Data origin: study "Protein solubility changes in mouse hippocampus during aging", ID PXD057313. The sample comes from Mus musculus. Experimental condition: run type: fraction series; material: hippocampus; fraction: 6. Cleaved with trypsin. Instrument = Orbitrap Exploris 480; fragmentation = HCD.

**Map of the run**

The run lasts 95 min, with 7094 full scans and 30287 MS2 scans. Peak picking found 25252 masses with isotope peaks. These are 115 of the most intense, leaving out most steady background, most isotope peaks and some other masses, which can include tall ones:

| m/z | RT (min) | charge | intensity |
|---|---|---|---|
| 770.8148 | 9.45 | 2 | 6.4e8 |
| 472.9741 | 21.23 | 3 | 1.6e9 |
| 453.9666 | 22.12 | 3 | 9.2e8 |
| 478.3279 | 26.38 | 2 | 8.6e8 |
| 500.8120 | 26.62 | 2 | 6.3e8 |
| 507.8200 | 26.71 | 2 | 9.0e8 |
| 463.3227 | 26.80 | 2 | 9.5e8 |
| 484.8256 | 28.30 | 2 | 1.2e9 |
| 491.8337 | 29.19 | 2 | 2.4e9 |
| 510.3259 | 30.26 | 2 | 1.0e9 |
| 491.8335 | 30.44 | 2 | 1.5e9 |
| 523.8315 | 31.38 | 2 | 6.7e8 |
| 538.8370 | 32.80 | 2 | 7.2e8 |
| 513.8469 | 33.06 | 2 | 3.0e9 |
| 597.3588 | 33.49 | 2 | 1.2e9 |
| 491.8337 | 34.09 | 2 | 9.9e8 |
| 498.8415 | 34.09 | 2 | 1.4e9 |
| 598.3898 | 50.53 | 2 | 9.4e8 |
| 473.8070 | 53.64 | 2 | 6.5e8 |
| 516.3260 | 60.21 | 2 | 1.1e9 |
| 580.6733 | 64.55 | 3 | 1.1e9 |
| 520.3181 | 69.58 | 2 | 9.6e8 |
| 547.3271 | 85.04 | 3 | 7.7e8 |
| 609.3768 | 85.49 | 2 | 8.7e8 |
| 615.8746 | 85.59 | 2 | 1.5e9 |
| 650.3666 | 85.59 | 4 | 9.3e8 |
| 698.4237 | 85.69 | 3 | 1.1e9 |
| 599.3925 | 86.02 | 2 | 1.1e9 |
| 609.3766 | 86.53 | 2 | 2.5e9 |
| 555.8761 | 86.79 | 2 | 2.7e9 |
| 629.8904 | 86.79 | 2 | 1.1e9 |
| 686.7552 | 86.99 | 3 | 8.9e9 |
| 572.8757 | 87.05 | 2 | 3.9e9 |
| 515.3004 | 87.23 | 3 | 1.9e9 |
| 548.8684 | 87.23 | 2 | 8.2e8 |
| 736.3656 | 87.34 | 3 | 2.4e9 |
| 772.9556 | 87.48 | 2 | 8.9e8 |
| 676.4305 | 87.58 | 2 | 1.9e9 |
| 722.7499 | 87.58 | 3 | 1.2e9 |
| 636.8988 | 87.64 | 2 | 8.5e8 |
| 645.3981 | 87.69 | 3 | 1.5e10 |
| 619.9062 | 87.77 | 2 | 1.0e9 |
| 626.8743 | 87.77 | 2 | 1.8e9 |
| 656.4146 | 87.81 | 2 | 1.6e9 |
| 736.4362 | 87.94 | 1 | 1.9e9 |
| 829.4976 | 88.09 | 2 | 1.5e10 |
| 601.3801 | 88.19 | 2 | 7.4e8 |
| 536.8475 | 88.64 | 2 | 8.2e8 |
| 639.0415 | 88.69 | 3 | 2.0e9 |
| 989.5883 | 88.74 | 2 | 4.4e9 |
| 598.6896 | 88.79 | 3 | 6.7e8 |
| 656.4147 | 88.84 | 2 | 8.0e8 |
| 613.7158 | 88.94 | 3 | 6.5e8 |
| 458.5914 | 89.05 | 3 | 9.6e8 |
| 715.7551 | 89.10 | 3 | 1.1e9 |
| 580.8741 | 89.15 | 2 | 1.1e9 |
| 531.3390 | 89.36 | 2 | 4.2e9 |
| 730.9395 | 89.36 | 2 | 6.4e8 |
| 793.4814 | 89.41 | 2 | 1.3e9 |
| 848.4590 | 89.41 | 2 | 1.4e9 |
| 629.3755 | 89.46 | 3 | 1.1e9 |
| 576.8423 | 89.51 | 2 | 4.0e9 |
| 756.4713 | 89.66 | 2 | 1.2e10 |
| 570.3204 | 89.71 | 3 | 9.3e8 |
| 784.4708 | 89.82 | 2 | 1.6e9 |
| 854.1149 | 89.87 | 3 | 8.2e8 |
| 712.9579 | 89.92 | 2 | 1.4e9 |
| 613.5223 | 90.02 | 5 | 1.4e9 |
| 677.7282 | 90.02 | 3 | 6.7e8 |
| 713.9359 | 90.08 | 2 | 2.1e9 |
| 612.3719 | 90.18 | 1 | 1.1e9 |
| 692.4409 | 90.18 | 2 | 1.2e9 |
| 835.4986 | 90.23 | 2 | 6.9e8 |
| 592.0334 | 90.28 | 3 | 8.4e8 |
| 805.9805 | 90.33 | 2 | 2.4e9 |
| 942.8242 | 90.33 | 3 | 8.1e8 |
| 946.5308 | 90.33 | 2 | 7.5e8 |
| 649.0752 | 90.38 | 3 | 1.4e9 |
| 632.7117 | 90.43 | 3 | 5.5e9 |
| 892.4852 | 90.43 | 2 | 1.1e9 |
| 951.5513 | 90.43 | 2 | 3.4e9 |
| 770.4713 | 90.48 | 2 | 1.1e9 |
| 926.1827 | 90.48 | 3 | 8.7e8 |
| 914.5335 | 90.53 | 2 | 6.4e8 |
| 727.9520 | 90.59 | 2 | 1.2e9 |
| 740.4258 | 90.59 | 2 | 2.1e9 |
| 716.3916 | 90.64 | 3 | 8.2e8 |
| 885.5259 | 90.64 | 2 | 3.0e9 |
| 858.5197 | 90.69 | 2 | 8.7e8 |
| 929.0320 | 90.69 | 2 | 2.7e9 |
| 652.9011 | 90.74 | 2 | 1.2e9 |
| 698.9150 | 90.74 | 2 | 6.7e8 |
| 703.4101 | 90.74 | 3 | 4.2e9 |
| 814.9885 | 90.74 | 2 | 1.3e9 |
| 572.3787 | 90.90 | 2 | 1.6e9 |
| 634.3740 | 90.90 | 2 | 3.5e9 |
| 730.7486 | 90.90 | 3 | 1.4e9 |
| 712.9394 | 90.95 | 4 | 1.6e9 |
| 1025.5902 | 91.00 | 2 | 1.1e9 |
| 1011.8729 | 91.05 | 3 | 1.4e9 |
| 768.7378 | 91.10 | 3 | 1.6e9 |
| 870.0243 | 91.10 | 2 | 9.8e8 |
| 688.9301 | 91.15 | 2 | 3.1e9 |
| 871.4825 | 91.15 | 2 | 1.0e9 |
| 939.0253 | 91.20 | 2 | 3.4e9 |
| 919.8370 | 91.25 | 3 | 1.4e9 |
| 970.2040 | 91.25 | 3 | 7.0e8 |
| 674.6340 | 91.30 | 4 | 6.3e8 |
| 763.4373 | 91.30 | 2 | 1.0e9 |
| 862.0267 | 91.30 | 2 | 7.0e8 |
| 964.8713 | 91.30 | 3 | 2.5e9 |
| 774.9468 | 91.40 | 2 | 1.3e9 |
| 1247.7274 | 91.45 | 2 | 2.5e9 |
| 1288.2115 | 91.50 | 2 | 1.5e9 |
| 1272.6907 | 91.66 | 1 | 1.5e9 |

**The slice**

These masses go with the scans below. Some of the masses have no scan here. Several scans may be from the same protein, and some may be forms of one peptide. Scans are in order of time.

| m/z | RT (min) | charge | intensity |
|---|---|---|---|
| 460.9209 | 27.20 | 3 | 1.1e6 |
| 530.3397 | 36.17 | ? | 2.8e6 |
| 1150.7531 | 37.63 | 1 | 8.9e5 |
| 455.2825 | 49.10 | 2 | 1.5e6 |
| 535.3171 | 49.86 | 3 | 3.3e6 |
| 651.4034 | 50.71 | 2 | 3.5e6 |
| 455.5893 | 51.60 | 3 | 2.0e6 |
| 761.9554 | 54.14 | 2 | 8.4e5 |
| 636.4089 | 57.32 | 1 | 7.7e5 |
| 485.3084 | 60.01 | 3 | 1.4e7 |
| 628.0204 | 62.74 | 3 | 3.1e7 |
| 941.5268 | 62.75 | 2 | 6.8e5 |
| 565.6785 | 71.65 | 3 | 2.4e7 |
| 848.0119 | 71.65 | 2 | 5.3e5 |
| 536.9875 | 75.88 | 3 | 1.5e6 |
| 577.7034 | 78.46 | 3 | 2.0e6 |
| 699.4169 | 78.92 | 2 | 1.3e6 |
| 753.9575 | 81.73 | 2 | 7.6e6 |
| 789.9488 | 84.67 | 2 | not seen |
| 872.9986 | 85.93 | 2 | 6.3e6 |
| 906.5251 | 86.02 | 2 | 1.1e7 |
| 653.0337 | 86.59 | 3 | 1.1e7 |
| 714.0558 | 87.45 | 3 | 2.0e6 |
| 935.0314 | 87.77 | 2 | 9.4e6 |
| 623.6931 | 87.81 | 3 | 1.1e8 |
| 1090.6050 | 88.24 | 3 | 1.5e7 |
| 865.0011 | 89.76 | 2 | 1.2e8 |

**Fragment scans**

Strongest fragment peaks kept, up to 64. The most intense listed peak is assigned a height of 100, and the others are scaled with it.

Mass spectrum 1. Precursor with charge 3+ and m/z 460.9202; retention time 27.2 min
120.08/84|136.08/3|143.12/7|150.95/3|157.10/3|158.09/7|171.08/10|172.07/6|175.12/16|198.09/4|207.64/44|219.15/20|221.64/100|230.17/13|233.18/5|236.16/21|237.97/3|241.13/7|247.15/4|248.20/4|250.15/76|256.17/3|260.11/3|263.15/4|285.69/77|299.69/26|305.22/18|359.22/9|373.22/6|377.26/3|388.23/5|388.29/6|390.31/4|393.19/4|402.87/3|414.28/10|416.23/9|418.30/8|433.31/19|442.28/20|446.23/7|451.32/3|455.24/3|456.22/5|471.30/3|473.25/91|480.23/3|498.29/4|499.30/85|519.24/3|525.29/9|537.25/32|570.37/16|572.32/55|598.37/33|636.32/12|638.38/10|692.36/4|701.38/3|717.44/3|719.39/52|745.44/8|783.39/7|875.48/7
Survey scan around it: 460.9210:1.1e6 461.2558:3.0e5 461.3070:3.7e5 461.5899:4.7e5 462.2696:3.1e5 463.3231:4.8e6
Fragment ions:
- 175.12: y1
- 393.19: y3
- 480.23: y4
- 537.25: y5
- 636.32: y6
- 783.39: y7
- 442.28: b1
- 221.64: b1 2+
- 499.30: b2
- 250.15: b2 2+
- 598.37: b3
- 299.69: b3 2+
- 745.44: b4
- 373.22: b4 2+
- 158.09: y1-NH3
- 416.23: y4-CH4SO
- 473.25: y5-CH4SO
- 519.24: y5-H2O
- 572.32: y6-CH4SO
- 719.39: y7-CH4SO
- 875.48: y9-CH4SO
- 414.28: a1
- 471.30: a2
- 570.37: a3
- 717.44: a4
- 157.10: int. GV
- 219.15: int. VF-CO
- 247.15: int. VF
- 120.08: imm. F
- 305.22: whole tag
Assignment: [+304.2071]-HGVFVGSAM[+15.9949]R [99%]

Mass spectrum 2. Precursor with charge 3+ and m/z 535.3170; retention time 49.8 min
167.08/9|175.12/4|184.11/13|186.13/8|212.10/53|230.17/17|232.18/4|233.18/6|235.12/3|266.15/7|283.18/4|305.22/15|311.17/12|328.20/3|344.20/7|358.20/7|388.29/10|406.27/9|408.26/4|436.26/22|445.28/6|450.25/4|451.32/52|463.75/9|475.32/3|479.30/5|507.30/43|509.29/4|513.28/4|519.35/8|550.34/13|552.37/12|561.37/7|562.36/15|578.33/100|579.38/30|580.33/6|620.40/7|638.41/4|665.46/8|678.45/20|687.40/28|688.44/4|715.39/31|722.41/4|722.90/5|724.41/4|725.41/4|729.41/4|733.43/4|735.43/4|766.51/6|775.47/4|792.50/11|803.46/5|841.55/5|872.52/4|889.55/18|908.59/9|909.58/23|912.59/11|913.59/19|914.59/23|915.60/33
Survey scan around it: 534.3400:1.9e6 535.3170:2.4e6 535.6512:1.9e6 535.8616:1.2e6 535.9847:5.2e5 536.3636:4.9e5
Fragment ions:
- 451.32: y1
- 579.38: y2
- 678.45: y3
- 792.50: y4
- 889.55: y5
- 445.28: y5 2+
- 436.26: b1
- 507.30: b2
- 578.33: b3
- 715.39: b4
- 358.20: b4 2+
- 463.75: b6 2+
- 513.28: b7 2+
- 561.37: y2-H2O
- 562.36: y2-NH3
- 775.47: y4-NH3
- 872.52: y5-NH3
- 408.26: a1
- 479.30: a2
- 550.34: a3
- 687.40: a4
- 184.11: int. PN-CO
- 212.10: int. PN
- 235.12: int. HP
- 311.17: int. PNV
- 305.22: whole tag
Assignment: [+304.2071]-MAAHPNVQK[+304.2071] [99%]

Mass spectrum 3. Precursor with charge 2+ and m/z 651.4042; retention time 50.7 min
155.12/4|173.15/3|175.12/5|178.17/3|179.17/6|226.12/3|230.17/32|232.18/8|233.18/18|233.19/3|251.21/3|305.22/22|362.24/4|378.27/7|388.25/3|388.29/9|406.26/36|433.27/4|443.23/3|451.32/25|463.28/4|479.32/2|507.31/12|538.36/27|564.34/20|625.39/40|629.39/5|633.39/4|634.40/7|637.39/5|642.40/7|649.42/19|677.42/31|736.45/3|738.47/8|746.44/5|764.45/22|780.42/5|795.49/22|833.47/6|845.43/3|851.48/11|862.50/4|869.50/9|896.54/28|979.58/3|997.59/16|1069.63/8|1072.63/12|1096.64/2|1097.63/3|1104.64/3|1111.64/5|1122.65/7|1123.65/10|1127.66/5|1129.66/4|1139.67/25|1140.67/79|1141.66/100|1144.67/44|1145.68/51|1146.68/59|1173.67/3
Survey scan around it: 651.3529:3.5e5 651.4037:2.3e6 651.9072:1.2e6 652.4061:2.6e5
Fragment ions:
- 451.32: y1
- 538.36: y2
- 625.39: y3
- 738.47: y4
- 795.49: y5
- 896.54: y6
- 406.26: b1
- 507.31: b2
- 564.34: b3
- 677.42: b4
- 764.45: b5
- 851.48: b6
- 746.44: b5-H2O
- 833.47: b6-H2O
- 378.27: a1
- 479.32: a2
- 649.42: a4
- 736.45: a5
- 642.40: precursor-H2O 2+
- 305.22: whole tag
Assignment: [+304.2071]-TTGLSSK[+304.2071] [99%]

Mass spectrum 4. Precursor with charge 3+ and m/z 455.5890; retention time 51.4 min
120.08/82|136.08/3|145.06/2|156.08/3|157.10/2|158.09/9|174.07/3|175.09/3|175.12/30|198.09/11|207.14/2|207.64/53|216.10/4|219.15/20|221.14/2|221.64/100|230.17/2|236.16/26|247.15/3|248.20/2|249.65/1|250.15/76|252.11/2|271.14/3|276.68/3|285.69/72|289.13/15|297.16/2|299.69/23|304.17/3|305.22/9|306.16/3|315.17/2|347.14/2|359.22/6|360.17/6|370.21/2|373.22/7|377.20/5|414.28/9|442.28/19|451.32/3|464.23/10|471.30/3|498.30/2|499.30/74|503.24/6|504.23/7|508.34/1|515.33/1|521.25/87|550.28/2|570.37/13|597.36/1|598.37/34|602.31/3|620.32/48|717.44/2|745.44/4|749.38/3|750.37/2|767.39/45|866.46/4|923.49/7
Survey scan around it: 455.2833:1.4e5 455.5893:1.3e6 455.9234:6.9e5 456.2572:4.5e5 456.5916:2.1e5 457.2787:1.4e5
Against scan 1, this peptide measures about 15.99 Da lighter. Shared peaks include that scan's b1 2+, b2, b2 2+, b3, b3 2+, b4, b4 2+ and y1. Moved by the same mass: scan 1's y3 to 377.20, y4 to 464.23, y5 to 521.25, y6 to 620.32, y7 to 767.39.
Fragment ions:
- 175.12: y1
- 306.16: y2
- 377.20: y3
- 464.23: y4
- 521.25: y5
- 620.32: y6
- 767.39: y7
- 866.46: y8
- 923.49: y9
- 442.28: b1
- 221.64: b1 2+
- 499.30: b2
- 250.15: b2 2+
- 598.37: b3
- 299.69: b3 2+
- 745.44: b4
- 373.22: b4 2+
- 158.09: y1-NH3
- 289.13: y2-NH3
- 360.17: y3-NH3
- 503.24: y5-H2O
- 504.23: y5-NH3
- 602.31: y6-H2O
- 749.38: y7-H2O
- 750.37: y7-NH3
- 414.28: a1
- 471.30: a2
- 570.37: a3
- 717.44: a4
- 145.06: int. GS
- 157.10: int. GV
- 198.09: int. GSA-H2O
- 216.10: int. GSA
- 219.15: int. VF-CO
- 247.15: int. VF
- 304.17: int. GVF
- 315.17: int. VGSA
- 347.14: int. GSAM
- 120.08: imm. F
- 305.22: whole tag
Assignment: [+304.2071]-HGVFVGSAMR [99%]

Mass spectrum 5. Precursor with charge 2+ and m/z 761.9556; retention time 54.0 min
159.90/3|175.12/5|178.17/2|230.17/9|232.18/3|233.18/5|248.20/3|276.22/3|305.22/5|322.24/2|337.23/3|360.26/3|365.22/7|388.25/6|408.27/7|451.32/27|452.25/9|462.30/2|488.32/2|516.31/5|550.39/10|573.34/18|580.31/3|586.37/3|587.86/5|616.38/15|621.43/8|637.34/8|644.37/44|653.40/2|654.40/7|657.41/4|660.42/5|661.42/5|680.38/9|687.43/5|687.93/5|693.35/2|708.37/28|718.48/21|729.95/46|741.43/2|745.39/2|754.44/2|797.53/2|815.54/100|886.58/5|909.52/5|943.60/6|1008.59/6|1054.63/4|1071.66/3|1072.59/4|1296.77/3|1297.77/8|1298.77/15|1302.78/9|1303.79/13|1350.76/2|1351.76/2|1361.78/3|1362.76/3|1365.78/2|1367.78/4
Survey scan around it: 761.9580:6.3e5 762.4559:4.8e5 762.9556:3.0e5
Fragment ions:
- 451.32: y1
- 550.39: y2
- 621.43: y3
- 718.48: y4
- 815.54: y5
- 408.27: y5 2+
- 886.58: y6
- 943.60: y7
- 1071.66: y8
- 452.25: b1
- 580.31: b2
- 637.34: b3
- 708.37: b4
- 1072.59: b8
- 1054.63: y8-NH3
- 516.31: b2-CH4SO
- 573.34: b3-CH4SO
- 644.37: b4-CH4SO
- 741.43: b5-CH4SO
- 909.52: b7-CH4SO
- 1008.59: b8-CH4SO
- 680.38: a4
- 729.95: precursor-CH4SO 2+
- 365.22: int. PPAV
- 305.22: whole tag
Assignment: [+304.2071]-M[+15.9949]QGAPPAVK[+304.2071] [99%]

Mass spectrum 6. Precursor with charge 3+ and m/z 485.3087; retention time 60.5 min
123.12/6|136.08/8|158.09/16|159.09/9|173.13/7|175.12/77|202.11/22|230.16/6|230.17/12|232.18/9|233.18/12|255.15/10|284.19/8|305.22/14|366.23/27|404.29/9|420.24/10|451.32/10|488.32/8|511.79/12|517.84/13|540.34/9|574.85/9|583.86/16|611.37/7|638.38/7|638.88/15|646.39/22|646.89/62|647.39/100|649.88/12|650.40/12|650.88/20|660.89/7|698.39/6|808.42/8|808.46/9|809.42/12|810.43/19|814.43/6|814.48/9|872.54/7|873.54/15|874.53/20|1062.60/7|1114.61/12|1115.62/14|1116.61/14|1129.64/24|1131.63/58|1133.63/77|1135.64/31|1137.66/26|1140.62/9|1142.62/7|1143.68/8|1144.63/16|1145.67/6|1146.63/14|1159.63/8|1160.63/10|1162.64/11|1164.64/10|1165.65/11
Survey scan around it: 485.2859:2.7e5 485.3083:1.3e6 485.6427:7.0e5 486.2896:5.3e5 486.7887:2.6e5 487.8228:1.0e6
Fragment ions:
- 175.12: y1
- 488.32: y4
- 517.84: y6 2+
- 420.24: b1
- 540.34: b4 2+
- 583.86: b5 2+
- 158.09: y1-NH3
- 574.85: b5-H2O 2+
- 305.22: whole tag
Assignment: [+304.2071]-DK[+304.2071]NLSLR [90%]

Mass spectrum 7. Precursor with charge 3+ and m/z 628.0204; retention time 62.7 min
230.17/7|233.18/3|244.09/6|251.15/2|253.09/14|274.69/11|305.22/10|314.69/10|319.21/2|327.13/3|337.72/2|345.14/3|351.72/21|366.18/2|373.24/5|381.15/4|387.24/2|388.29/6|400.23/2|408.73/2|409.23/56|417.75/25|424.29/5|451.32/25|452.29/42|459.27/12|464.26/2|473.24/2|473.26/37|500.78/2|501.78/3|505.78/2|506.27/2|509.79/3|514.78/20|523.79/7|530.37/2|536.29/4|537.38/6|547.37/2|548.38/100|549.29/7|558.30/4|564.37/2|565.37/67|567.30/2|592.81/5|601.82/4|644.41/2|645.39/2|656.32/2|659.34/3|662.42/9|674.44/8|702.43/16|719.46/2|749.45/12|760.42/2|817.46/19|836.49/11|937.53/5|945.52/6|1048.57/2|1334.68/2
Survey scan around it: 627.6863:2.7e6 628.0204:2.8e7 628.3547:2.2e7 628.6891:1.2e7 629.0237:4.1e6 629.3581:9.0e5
Fragment ions:
- 451.32: y1
- 548.38: y2
- 274.69: y2 2+
- 662.42: y3
- 749.45: y4
- 836.49: y5
- 937.53: y6
- 659.34: y9 2+
- 452.29: b1
- 565.37: b2
- 702.43: b3
- 351.72: b3 2+
- 817.46: b4
- 409.23: b4 2+
- 945.52: b5
- 473.26: b5 2+
- 523.79: b6 2+
- 567.30: b7 2+
- 1334.68: b9
- 530.37: y2-H2O
- 644.41: y3-H2O
- 645.39: y3-NH3
- 1048.57: y7-NH3
- 400.23: b4-H2O 2+
- 464.26: b5-H2O 2+
- 514.78: b6-H2O 2+
- 558.30: b7-H2O 2+
- 601.82: b8-H2O 2+
- 424.29: a1
- 537.38: a2
- 674.44: a3
- 244.09: int. DQ
- 251.15: int. IH
- 253.09: int. HD
- 327.13: int. DQT-H2O
- 345.14: int. DQT
- 366.18: int. IHD
- 381.15: int. HDQ
- 305.22: whole tag
Assignment: [+304.2071]-FIHDQTSSNPK[+304.2071] [99%]

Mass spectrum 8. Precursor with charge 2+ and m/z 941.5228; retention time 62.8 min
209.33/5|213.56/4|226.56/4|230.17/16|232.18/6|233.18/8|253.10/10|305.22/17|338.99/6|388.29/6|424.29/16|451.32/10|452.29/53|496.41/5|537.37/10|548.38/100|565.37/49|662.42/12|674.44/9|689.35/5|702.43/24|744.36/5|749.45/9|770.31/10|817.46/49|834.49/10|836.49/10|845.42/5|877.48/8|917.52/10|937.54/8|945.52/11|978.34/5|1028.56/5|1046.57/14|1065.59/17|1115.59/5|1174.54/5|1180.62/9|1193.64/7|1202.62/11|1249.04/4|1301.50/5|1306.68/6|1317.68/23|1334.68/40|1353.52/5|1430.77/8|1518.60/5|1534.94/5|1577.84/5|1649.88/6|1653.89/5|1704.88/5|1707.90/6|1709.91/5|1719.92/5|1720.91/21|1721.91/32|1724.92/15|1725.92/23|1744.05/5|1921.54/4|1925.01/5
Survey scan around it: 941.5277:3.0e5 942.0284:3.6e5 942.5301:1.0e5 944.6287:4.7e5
The same neutral mass as scan 7, at another charge and at about the same time. The peaks in common include scan 7's b5, b9, y1, y2, y3, y4, y5 and y6.
Fragment ions:
- 451.32: y1
- 548.38: y2
- 662.42: y3
- 749.45: y4
- 836.49: y5
- 937.54: y6
- 1065.59: y7
- 1180.62: y8
- 1317.68: y9
- 1430.77: y10
- 452.29: b1
- 565.37: b2
- 702.43: b3
- 817.46: b4
- 945.52: b5
- 1046.57: b6
- 1334.68: b9
- 1028.56: b6-H2O
- 1115.59: b7-H2O
- 1202.62: b8-H2O
- 424.29: a1
- 537.37: a2
- 674.44: a3
- 917.52: a5
- 1306.68: a9
- 253.10: int. HD
- 305.22: whole tag
Assignment: [+304.2071]-FIHDQTSSNPK[+304.2071] [99%]

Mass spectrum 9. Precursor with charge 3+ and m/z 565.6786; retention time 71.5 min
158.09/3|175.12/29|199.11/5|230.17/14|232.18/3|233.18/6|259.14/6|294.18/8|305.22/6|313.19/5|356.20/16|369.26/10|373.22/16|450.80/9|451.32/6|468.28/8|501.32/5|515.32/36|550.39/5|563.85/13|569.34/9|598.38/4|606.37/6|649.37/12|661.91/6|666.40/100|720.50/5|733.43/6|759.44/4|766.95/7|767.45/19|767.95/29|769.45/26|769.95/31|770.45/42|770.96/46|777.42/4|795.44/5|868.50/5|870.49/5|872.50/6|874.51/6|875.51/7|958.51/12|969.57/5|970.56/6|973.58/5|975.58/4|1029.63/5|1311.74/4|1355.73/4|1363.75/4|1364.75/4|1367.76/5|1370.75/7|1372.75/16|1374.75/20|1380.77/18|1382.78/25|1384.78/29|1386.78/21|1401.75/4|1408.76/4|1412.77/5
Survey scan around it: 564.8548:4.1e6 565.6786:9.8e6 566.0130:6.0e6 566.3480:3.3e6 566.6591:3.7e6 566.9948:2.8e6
Fragment ions:
- 175.12: y1
- 373.22: y3
- 569.34: y5
- 666.40: y6
- 795.44: y7
- 958.51: y8
- 369.26: b1 2+
- 450.80: b2 2+
- 1029.63: b3
- 515.32: b3 2+
- 563.85: b4 2+
- 661.91: b6 2+
- 158.09: y1-NH3
- 259.14: y2-NH3
- 356.20: y3-NH3
- 649.37: y6-NH3
- 294.18: int. PPV
- 305.22: whole tag
Assignment: [+304.2071]-K[+304.2071]YEPPVPTR [99%]

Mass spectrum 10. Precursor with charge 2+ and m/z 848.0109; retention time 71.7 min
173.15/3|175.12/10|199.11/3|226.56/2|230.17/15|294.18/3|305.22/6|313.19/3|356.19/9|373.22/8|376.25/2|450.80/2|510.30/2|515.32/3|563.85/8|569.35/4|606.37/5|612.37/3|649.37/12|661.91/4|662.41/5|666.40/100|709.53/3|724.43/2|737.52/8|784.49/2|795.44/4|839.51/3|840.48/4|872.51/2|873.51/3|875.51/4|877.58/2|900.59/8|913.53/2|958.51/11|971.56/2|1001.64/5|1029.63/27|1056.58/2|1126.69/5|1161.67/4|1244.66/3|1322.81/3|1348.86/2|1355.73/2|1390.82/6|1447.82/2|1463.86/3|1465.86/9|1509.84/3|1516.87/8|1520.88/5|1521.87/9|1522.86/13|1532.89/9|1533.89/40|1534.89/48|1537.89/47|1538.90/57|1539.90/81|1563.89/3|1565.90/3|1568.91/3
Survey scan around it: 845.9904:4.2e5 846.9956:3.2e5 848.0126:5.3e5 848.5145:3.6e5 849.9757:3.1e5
Same neutral mass as scan 9, in a different charge state and at about the same time. Recurring here: that scan's b4 2+, b6 2+, y1, y3, y5, y6, y7 and y8.
Fragment ions:
- 175.12: y1
- 373.22: y3
- 569.35: y5
- 666.40: y6
- 795.44: y7
- 958.51: y8
- 737.52: b1
- 900.59: b2
- 1029.63: b3
- 1126.69: b4
- 563.85: b4 2+
- 612.37: b5 2+
- 1322.81: b6
- 661.91: b6 2+
- 356.19: y3-NH3
- 649.37: y6-NH3
- 709.53: a1
- 1001.64: a3
- 839.51: precursor-NH3 2+
- 294.18: int. PPV
- 305.22: whole tag
- 662.41: b6 2+ M+1
Assignment: [+304.2071]-K[+304.2071]YEPPVPTR [99%]

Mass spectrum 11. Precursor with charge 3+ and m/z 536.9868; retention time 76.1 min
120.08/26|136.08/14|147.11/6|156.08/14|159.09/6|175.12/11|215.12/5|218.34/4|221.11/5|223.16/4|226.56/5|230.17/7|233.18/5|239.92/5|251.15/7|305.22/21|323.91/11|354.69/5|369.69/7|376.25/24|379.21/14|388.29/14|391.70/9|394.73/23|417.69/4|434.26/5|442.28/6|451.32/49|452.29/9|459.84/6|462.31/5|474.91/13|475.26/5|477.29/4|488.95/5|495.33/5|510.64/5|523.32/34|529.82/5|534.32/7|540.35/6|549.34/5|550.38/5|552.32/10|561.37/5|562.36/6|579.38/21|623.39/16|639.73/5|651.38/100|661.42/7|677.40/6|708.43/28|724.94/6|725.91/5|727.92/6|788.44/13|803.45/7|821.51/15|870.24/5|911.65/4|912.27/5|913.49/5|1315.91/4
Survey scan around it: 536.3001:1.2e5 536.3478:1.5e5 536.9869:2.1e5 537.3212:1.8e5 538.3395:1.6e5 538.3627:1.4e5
Fragment ions:
- 451.32: y1
- 579.38: y2
- 708.43: y3
- 821.51: y4
- 376.25: b1
- 523.32: b2
- 651.38: b3
- 788.44: b4
- 394.73: b4 2+
- 561.37: y2-H2O
- 562.36: y2-NH3
- 495.33: a2
- 623.39: a3
- 223.16: int. HL-CO
- 251.15: int. HL
- 379.21: int. QHL
- 120.08: imm. F
- 305.22: whole tag
Assignment: [+304.2071]-AFQHLEQK[+304.2071] [98%]

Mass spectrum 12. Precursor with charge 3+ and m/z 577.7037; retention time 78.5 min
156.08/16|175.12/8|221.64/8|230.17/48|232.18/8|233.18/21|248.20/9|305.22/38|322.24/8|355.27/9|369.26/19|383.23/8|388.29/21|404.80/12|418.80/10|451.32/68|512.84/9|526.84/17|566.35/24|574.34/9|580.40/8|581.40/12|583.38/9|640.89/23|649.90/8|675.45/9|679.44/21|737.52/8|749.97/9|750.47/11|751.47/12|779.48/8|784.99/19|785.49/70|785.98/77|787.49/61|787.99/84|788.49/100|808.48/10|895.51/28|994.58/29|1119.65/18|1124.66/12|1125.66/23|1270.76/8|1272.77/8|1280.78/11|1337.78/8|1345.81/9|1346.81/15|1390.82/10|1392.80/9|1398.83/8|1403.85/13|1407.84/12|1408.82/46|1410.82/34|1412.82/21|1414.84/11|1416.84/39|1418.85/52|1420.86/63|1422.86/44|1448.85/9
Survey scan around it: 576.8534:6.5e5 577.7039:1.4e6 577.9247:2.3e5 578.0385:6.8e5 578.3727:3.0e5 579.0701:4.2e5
Fragment ions:
- 451.32: y1
- 566.35: y2
- 679.44: y3
- 808.48: y4
- 895.51: y5
- 994.58: y6
- 737.52: b1
- 369.26: b1 2+
- 418.80: b2 2+
- 526.84: b4 2+
- 583.38: b5 2+
- 1280.78: b6
- 640.89: b6 2+
- 305.22: whole tag
Assignment: [+304.2071]-K[+304.2071]VSELDK[+304.2071] [99%]

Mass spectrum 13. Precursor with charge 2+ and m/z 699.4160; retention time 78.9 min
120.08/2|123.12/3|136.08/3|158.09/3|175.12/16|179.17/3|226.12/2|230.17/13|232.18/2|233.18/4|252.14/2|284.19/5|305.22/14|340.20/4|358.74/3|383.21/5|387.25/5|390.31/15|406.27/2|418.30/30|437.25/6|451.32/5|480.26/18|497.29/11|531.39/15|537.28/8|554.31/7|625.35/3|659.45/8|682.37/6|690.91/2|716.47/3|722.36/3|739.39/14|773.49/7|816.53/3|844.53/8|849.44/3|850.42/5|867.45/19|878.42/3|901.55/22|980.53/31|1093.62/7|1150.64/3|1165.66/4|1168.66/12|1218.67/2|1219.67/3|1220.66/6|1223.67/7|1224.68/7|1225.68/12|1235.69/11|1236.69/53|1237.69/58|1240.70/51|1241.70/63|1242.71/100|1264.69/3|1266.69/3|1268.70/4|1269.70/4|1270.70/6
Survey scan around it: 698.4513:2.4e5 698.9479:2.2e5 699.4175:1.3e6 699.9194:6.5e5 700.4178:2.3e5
Fragment ions:
- 175.12: y1
- 497.29: y5
- 554.31: y6
- 625.35: y7
- 682.37: y8
- 739.39: y9
- 867.45: y10
- 980.53: y11
- 418.30: b1
- 531.39: b2
- 659.45: b3
- 716.47: b4
- 773.49: b5
- 844.53: b6
- 901.55: b7
- 158.09: y1-NH3
- 383.21: y4-NH3
- 480.26: y5-NH3
- 537.28: y6-NH3
- 722.36: y9-NH3
- 850.42: y10-NH3
- 390.31: a1
- 816.53: a6
- 690.91: precursor-NH3 2+
- 226.12: int. AGP
- 252.14: int. GPP
- 305.22: whole tag
Assignment: [+304.2071]-LLQGGAGPPGAR [99%]

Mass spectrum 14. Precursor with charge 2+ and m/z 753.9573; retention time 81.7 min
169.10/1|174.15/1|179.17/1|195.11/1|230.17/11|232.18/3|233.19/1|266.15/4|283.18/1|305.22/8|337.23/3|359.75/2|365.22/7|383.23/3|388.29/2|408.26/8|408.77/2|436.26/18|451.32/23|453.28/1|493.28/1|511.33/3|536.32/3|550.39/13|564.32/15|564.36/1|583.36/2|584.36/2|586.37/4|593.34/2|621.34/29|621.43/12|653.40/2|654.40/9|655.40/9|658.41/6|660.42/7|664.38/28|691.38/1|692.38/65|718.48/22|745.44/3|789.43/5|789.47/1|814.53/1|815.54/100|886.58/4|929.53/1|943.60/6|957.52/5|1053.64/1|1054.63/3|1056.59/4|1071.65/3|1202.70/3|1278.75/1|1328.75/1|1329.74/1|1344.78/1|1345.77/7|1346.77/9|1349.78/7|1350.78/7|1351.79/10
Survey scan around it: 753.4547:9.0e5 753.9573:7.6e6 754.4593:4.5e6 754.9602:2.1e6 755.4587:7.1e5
Relative to scan 5, the neutral mass is about 16.00 Da lighter. The peaks in common include scan 5's y1, y2, y3, y4, y5, y6, y7 and y8. Moved by the same mass: scan 5's b1 to 436.26, b2 to 564.32, b3 to 621.34, b4 to 692.38, b8 to 1056.59.
Fragment ions:
- 451.32: y1
- 550.39: y2
- 621.43: y3
- 718.48: y4
- 359.75: y4 2+
- 815.54: y5
- 886.58: y6
- 943.60: y7
- 1071.65: y8
- 436.26: b1
- 564.32: b2
- 621.34: b3
- 692.38: b4
- 789.43: b5
- 957.52: b7
- 1056.59: b8
- 1054.63: y8-NH3
- 408.26: a1
- 593.34: a3
- 664.38: a4
- 929.53: a7
- 745.44: precursor-NH3 2+
- 169.10: int. AP
- 195.11: int. PP
- 266.15: int. APP
- 365.22: int. PPAV
- 305.22: whole tag
Assignment: [+304.2071]-MQGAPPAVK[+304.2071] [99%]

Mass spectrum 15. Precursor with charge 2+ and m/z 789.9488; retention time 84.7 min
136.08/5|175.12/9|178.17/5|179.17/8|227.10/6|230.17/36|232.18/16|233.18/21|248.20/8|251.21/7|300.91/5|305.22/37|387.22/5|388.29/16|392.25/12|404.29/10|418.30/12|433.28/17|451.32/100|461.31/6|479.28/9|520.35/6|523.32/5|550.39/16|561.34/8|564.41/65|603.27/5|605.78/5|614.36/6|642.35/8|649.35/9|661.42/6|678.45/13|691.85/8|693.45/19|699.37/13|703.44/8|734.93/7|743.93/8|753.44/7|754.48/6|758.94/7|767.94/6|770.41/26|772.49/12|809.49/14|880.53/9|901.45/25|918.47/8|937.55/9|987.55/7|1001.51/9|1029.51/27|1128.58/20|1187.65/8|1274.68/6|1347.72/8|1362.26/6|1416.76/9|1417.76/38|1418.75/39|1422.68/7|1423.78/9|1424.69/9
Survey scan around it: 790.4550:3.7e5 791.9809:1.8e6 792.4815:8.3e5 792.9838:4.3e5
Fragment ions:
- 451.32: y1
- 550.39: y2
- 678.45: y3
- 809.49: y4
- 880.53: y5
- 937.55: y6
- 1187.65: y8
- 392.25: b1
- 479.28: b2
- 642.35: b3
- 699.37: b4
- 770.41: b5
- 901.45: b6
- 1029.51: b7
- 1128.58: b8
- 661.42: y3-NH3
- 614.36: a3
- 1001.51: a7
- 136.08: imm. Y
- 305.22: whole tag
Assignment: [+304.2071]-SSYGAMQVK[+304.2071] [99%]

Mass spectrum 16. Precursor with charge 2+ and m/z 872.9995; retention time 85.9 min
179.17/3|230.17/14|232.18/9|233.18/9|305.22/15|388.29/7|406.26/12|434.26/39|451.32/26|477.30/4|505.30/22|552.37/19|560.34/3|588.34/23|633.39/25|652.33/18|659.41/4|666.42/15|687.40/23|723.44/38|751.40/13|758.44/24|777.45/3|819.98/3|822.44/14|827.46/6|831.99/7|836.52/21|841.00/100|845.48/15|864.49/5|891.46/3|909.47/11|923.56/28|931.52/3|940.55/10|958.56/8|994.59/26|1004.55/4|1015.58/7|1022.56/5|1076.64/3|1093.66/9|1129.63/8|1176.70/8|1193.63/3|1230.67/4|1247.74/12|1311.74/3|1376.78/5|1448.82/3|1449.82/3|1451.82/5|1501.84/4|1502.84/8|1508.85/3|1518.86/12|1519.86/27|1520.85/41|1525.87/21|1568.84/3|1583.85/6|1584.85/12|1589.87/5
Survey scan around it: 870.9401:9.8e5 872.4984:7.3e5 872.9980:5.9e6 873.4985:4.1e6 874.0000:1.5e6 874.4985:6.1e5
Fragment ions:
- 451.32: y1
- 552.37: y2
- 666.42: y3
- 723.44: y4
- 836.52: y5
- 923.56: y6
- 994.59: y7
- 1093.66: y8
- 1311.74: y10
- 434.26: b1
- 505.30: b2
- 652.33: b3
- 751.40: b4
- 822.44: b5
- 909.47: b6
- 1022.56: b7
- 1193.63: b9
- 1076.64: y8-NH3
- 1176.70: y9-CH4SO
- 1247.74: y10-CH4SO
- 588.34: b3-CH4SO
- 687.40: b4-CH4SO
- 758.44: b5-CH4SO
- 845.48: b6-CH4SO
- 891.46: b6-H2O
- 958.56: b7-CH4SO
- 1004.55: b7-H2O
- 1015.58: b8-CH4SO
- 1129.63: b9-CH4SO
- 1230.67: b10-CH4SO
- 406.26: a1
- 477.30: a2
- 841.00: precursor-CH4SO 2+
- 864.49: precursor-NH3 2+
- 305.22: whole tag
Assignment: [+304.2071]-EAM[+15.9949]VASLGNTK[+304.2071] [99%]

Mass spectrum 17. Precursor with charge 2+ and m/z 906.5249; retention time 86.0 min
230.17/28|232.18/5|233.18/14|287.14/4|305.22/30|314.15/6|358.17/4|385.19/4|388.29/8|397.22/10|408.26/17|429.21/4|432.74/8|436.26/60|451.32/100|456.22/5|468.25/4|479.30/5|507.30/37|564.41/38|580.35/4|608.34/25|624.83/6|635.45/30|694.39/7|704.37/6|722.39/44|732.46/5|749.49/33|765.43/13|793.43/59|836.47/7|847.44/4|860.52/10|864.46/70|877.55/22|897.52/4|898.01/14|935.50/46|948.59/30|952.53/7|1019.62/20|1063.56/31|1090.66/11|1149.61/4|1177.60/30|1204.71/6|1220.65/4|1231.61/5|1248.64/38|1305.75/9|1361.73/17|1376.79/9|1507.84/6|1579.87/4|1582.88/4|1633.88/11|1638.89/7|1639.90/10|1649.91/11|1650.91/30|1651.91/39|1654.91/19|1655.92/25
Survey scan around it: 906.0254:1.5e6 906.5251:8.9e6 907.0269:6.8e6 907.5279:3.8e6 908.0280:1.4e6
Fragment ions:
- 451.32: y1
- 564.41: y2
- 635.45: y3
- 749.49: y4
- 877.55: y5
- 948.59: y6
- 1019.62: y7
- 1090.66: y8
- 1204.71: y9
- 1305.75: y10
- 1376.79: y11
- 436.26: b1
- 507.30: b2
- 608.34: b3
- 722.39: b4
- 793.43: b5
- 864.46: b6
- 935.50: b7
- 1063.56: b8
- 1177.60: b9
- 1248.64: b10
- 1361.73: b11
- 732.46: y4-NH3
- 860.52: y5-NH3
- 704.37: b4-H2O
- 847.44: b6-NH3
- 1231.61: b10-NH3
- 408.26: a1
- 479.30: a2
- 580.35: a3
- 694.39: a4
- 765.43: a5
- 836.47: a6
- 1149.61: a9
- 1220.65: a10
- 897.52: precursor-H2O 2+
- 898.01: precursor-NH3 2+
- 287.14: int. ATN
- 314.15: int. AQN
- 358.17: int. ATNA
- 385.19: int. AAQN
- 305.22: whole tag
Assignment: [+304.2071]-MATNAAAQNAIK[+304.2071] [99%]

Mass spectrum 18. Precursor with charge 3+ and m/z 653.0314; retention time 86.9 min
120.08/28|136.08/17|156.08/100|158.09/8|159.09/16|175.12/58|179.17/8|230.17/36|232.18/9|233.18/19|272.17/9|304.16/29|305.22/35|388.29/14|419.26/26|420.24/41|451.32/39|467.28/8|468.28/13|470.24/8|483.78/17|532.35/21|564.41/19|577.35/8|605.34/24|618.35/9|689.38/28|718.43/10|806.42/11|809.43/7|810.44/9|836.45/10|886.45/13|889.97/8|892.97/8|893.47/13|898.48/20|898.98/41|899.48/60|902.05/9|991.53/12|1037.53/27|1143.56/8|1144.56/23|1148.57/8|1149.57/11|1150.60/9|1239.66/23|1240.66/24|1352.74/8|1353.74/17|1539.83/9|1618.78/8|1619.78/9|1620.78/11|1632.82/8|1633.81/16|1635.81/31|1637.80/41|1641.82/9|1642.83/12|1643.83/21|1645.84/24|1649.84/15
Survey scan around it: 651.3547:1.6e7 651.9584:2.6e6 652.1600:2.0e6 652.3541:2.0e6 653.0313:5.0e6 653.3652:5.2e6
Fragment ions:
- 175.12: y1
- 304.16: y2
- 483.78: y5 2+
- 1239.66: y8
- 1352.74: y9
- 419.26: b1
- 605.34: b2
- 718.43: b3
- 991.53: b6
- 158.09: y1-NH3
- 577.35: a2
- 159.09: imm. W
- 305.22: whole tag
- 1240.66: y8 M+1
Assignment: [+304.2071]-NWLSADTK[+304.2071]EER [99%]

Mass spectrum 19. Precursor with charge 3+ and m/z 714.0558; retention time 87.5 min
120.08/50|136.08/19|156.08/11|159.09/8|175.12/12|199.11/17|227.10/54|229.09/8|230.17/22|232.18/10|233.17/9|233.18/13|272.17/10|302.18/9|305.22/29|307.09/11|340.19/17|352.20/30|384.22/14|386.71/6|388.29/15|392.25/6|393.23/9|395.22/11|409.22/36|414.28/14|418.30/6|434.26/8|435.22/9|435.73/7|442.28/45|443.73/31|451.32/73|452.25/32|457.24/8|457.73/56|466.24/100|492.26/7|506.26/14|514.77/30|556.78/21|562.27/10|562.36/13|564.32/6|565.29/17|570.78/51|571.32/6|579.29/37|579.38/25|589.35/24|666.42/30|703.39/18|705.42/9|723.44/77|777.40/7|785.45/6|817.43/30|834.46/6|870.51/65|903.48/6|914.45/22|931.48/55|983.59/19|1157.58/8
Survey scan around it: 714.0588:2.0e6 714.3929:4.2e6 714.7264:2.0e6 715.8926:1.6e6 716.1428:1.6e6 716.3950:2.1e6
Fragment ions:
- 451.32: y1
- 579.38: y2
- 666.42: y3
- 723.44: y4
- 870.51: y5
- 983.59: y6
- 442.28: b1
- 589.35: b2
- 703.39: b3
- 352.20: b3 2+
- 817.43: b4
- 409.22: b4 2+
- 931.48: b5
- 466.24: b5 2+
- 514.77: b6 2+
- 1157.58: b7
- 579.29: b7 2+
- 562.36: y2-NH3
- 705.42: y4-H2O
- 914.45: b5-NH3
- 457.24: b5-H2O 2+
- 457.73: b5-NH3 2+
- 506.26: b6-NH3 2+
- 570.78: b7-NH3 2+
- 414.28: a1
- 903.48: a5
- 199.11: int. PE-CO
- 227.10: int. PE
- 229.09: int. NN
- 340.19: int. PEI
- 120.08: imm. F
- 305.22: whole tag
Assignment: [+304.2071]-HFNNNPEIFGSQK[+304.2071] [99%]

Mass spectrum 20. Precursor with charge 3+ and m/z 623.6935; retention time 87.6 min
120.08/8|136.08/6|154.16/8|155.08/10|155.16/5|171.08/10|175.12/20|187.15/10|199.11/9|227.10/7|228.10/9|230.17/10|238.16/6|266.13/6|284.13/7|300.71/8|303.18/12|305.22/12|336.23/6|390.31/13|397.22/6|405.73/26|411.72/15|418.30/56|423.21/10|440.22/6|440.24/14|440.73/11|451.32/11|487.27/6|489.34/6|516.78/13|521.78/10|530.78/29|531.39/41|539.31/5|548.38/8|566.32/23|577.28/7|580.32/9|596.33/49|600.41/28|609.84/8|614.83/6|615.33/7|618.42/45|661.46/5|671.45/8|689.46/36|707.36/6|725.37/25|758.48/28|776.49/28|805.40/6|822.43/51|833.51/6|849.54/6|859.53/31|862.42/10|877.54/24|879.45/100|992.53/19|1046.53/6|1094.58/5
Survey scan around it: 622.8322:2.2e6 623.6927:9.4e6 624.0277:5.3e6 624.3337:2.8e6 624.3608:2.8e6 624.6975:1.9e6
Fragment ions:
- 175.12: y1
- 303.18: y2
- 440.24: y3
- 539.31: y4
- 596.33: y5
- 725.37: y6
- 822.43: y7
- 411.72: y7 2+
- 879.45: y8
- 992.53: y9
- 418.30: b1
- 531.39: b2
- 618.42: b3
- 689.46: b4
- 776.49: b5
- 877.54: b6
- 423.21: y3-NH3
- 707.36: y6-H2O
- 805.40: y7-NH3
- 862.42: y8-NH3
- 600.41: b3-H2O
- 671.45: b4-H2O
- 758.48: b5-H2O
- 859.53: b6-H2O
- 390.31: a1
- 661.46: a4
- 849.54: a6
- 155.08: int. GP
- 199.11: int. PE-CO
- 227.10: int. PE
- 266.13: int. HQ
- 284.13: int. GPE
- 305.22: whole tag
Assignment: [+304.2071]-ILSASTIGPEGVHQR [99%]

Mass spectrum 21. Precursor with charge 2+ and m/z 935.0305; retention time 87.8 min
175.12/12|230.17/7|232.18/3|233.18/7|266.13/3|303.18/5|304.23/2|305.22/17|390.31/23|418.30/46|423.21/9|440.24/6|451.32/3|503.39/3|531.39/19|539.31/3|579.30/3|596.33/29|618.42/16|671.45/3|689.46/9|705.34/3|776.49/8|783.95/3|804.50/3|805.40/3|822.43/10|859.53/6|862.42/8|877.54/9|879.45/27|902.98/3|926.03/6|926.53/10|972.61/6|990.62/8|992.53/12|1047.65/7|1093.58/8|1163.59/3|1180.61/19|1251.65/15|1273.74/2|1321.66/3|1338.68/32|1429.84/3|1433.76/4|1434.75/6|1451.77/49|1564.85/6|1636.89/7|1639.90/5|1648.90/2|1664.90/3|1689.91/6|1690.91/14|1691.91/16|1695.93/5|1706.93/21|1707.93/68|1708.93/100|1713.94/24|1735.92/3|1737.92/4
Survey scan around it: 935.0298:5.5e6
The same neutral mass as scan 20, in a different charge state and at about the same time. The peaks in common include that scan's y1, y2, y3, y4, y5, y7, y8 and y9.
Fragment ions:
- 175.12: y1
- 303.18: y2
- 440.24: y3
- 539.31: y4
- 596.33: y5
- 822.43: y7
- 879.45: y8
- 992.53: y9
- 1093.58: y10
- 1180.61: y11
- 1251.65: y12
- 1338.68: y13
- 1451.77: y14
- 418.30: b1
- 531.39: b2
- 618.42: b3
- 689.46: b4
- 776.49: b5
- 877.54: b6
- 990.62: b7
- 1047.65: b8
- 1273.74: b10
- 1429.84: b12
- 783.95: b13 2+
- 423.21: y3-NH3
- 579.30: y5-NH3
- 805.40: y7-NH3
- 862.42: y8-NH3
- 1163.59: y11-NH3
- 1321.66: y13-NH3
- 1433.76: y14-H2O
- 1434.75: y14-NH3
- 671.45: b4-H2O
- 859.53: b6-H2O
- 972.61: b7-H2O
- 390.31: a1
- 503.39: a2
- 926.03: precursor-H2O 2+
- 926.53: precursor-NH3 2+
- 266.13: int. HQ
- 305.22: whole tag
Assignment: [+304.2071]-ILSASTIGPEGVHQR [90%]

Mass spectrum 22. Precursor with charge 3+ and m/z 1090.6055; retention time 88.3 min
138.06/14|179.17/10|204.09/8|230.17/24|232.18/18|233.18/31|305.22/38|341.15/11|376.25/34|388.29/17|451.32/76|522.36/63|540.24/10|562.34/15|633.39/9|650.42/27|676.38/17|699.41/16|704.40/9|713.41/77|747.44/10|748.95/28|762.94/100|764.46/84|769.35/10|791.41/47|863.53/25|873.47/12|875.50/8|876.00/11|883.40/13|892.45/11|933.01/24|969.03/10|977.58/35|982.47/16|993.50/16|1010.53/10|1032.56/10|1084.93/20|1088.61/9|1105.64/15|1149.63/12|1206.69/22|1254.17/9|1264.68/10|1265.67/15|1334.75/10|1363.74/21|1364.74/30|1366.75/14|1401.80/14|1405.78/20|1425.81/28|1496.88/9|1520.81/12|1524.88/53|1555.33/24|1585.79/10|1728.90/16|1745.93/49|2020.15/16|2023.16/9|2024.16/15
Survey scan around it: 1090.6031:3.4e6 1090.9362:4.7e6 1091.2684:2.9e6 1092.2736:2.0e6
Fragment ions:
- 451.32: y1
- 522.36: y2
- 650.42: y3
- 764.46: y4
- 863.53: y5
- 977.58: y6
- 1105.64: y7
- 1206.69: y8
- 1334.75: y9
- 1405.78: y10
- 1520.81: y11
- 1745.93: y14
- 873.47: y14 2+
- 376.25: b1
- 562.34: b2
- 676.38: b3
- 791.41: b4
- 892.45: b5
- 993.50: b6
- 1425.81: b7
- 713.41: b7 2+
- 1524.88: b8
- 762.94: b8 2+
- 875.50: b11 2+
- 933.01: b12 2+
- 1032.56: b14 2+
- 633.39: y3-NH3
- 747.44: y4-NH3
- 1088.61: y7-NH3
- 1728.90: y14-NH3
- 704.40: b7-H2O 2+
- 1496.88: a8
- 1084.93: precursor-NH3 3+
- 341.15: int. PGAD
- 540.24: int. PGADAQ
- 305.22: whole tag
- 876.00: b11 2+ M+1
Assignment: [+304.2071]-AWNDTTK[+304.2071]VPGADAQTQNVNQAK[+304.2071] [99%]

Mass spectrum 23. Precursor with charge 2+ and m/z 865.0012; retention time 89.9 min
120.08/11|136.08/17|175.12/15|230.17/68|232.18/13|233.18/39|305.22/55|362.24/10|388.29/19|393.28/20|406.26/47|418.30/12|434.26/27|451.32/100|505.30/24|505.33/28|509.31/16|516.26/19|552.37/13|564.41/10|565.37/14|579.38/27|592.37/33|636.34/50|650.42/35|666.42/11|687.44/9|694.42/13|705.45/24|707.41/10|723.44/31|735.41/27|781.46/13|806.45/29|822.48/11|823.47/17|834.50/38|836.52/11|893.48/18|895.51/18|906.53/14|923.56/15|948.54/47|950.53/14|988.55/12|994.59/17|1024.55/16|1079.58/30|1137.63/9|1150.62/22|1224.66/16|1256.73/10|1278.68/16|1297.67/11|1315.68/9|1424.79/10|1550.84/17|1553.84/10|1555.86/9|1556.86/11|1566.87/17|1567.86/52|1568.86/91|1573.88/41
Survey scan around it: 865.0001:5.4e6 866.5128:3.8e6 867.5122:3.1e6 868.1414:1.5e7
Relative to scan 16, this peptide measures about 16.00 Da lighter. Shared peaks include that scan's b2, y1, y2, y3, y4, y5, y6 and y7. Moved by the same mass: scan 16's b3 to 636.34, b4 to 735.41, b5 to 806.45, b6 to 893.48.
Fragment ions:
- 451.32: y1
- 552.37: y2
- 666.42: y3
- 723.44: y4
- 836.52: y5
- 923.56: y6
- 994.59: y7
- 434.26: b1
- 505.30: b2
- 636.34: b3
- 735.41: b4
- 806.45: b5
- 893.48: b6
- 1278.68: b10
- 906.53: y6-NH3
- 988.55: b7-H2O
- 406.26: a1
- 707.41: a4
- 305.22: whole tag
Assignment: [+304.2071]-EAMVASLGNTK[+304.2071] [99%]
Probable second peptide in the scan: [+304.2071]-TVSLENMAQK[+304.2071], 2+, precursor 864.99. Ions: b2 505.33, y2 579.38, b3 592.37, y3 650.42, b4 705.45, y4 781.46, b5 834.50, y5 895.51, b6 948.54, y6 1024.55, b7 1079.58, y7 1137.63, b8 1150.62, y8 1224.66

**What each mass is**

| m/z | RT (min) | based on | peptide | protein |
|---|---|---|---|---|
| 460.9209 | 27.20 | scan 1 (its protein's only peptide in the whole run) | [+304.2071]-HGVFVGSAM[+15.9949]R | Pck2 (rests on one peptide) |
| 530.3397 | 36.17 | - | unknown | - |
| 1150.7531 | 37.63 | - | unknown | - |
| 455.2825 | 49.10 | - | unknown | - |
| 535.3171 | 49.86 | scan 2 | [+304.2071]-MAAHPNVQK[+304.2071] | Utrn |
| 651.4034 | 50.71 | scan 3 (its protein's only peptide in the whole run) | [+304.2071]-TTGLSSK[+304.2071] | Exoc5 (rests on one peptide) |
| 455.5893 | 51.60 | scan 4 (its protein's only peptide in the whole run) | [+304.2071]-HGVFVGSAMR | Pck2 (rests on one peptide) |
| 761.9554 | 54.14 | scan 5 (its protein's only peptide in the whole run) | [+304.2071]-M[+15.9949]QGAPPAVK[+304.2071] | Sbf1 (rests on one peptide) |
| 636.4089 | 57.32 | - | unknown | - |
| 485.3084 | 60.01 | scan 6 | [+304.2071]-DK[+304.2071]NLSLR | Utrn |
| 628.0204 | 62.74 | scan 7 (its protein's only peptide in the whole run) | [+304.2071]-FIHDQTSSNPK[+304.2071] | Slc25a1 (rests on one peptide) |
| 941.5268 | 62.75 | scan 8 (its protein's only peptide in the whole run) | [+304.2071]-FIHDQTSSNPK[+304.2071] | Slc25a1 (rests on one peptide) |
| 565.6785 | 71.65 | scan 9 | [+304.2071]-K[+304.2071]YEPPVPTR | Psmc1 |
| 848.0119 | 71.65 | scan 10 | [+304.2071]-K[+304.2071]YEPPVPTR | Psmc1 |
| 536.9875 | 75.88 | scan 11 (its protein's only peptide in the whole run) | [+304.2071]-AFQHLEQK[+304.2071] | Tspyl1 (rests on one peptide) |
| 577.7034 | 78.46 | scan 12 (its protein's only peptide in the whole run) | [+304.2071]-K[+304.2071]VSELDK[+304.2071] | Th (rests on one peptide) |
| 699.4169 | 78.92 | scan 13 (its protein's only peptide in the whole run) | [+304.2071]-LLQGGAGPPGAR | Usp35 (rests on one peptide) |
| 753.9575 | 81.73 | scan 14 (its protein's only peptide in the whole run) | [+304.2071]-MQGAPPAVK[+304.2071] | Sbf1 (rests on one peptide) |
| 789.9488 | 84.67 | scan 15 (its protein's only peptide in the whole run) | [+304.2071]-SSYGAMQVK[+304.2071] | Tent4b (or a close relative) (rests on one peptide) |
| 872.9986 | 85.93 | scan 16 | [+304.2071]-EAM[+15.9949]VASLGNTK[+304.2071] | Ak5 |
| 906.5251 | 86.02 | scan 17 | [+304.2071]-MATNAAAQNAIK[+304.2071] | Tln1 |
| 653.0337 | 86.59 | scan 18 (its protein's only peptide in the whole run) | [+304.2071]-NWLSADTK[+304.2071]EER | Anln (rests on one peptide) |
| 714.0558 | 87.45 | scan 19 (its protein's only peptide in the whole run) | [+304.2071]-HFNNNPEIFGSQK[+304.2071] | Rbm28 (rests on one peptide) |
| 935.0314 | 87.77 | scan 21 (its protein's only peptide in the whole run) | [+304.2071]-ILSASTIGPEGVHQR | Pakap (rests on one peptide) |
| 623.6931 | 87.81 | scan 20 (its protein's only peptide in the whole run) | [+304.2071]-ILSASTIGPEGVHQR | Pakap (rests on one peptide) |
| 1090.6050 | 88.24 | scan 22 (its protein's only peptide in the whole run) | [+304.2071]-AWNDTTK[+304.2071]VPGADAQTQNVNQAK[+304.2071] | Maged1 (rests on one peptide) |
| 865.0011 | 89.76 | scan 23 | [+304.2071]-EAMVASLGNTK[+304.2071] | Ak5 |

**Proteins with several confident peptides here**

- Scans 2 and 6: 2 peptides of Utrophin (Utrn, E9Q6R7). These scans cover residues 2149-2155 and 2197-2205 of its 3430 residues.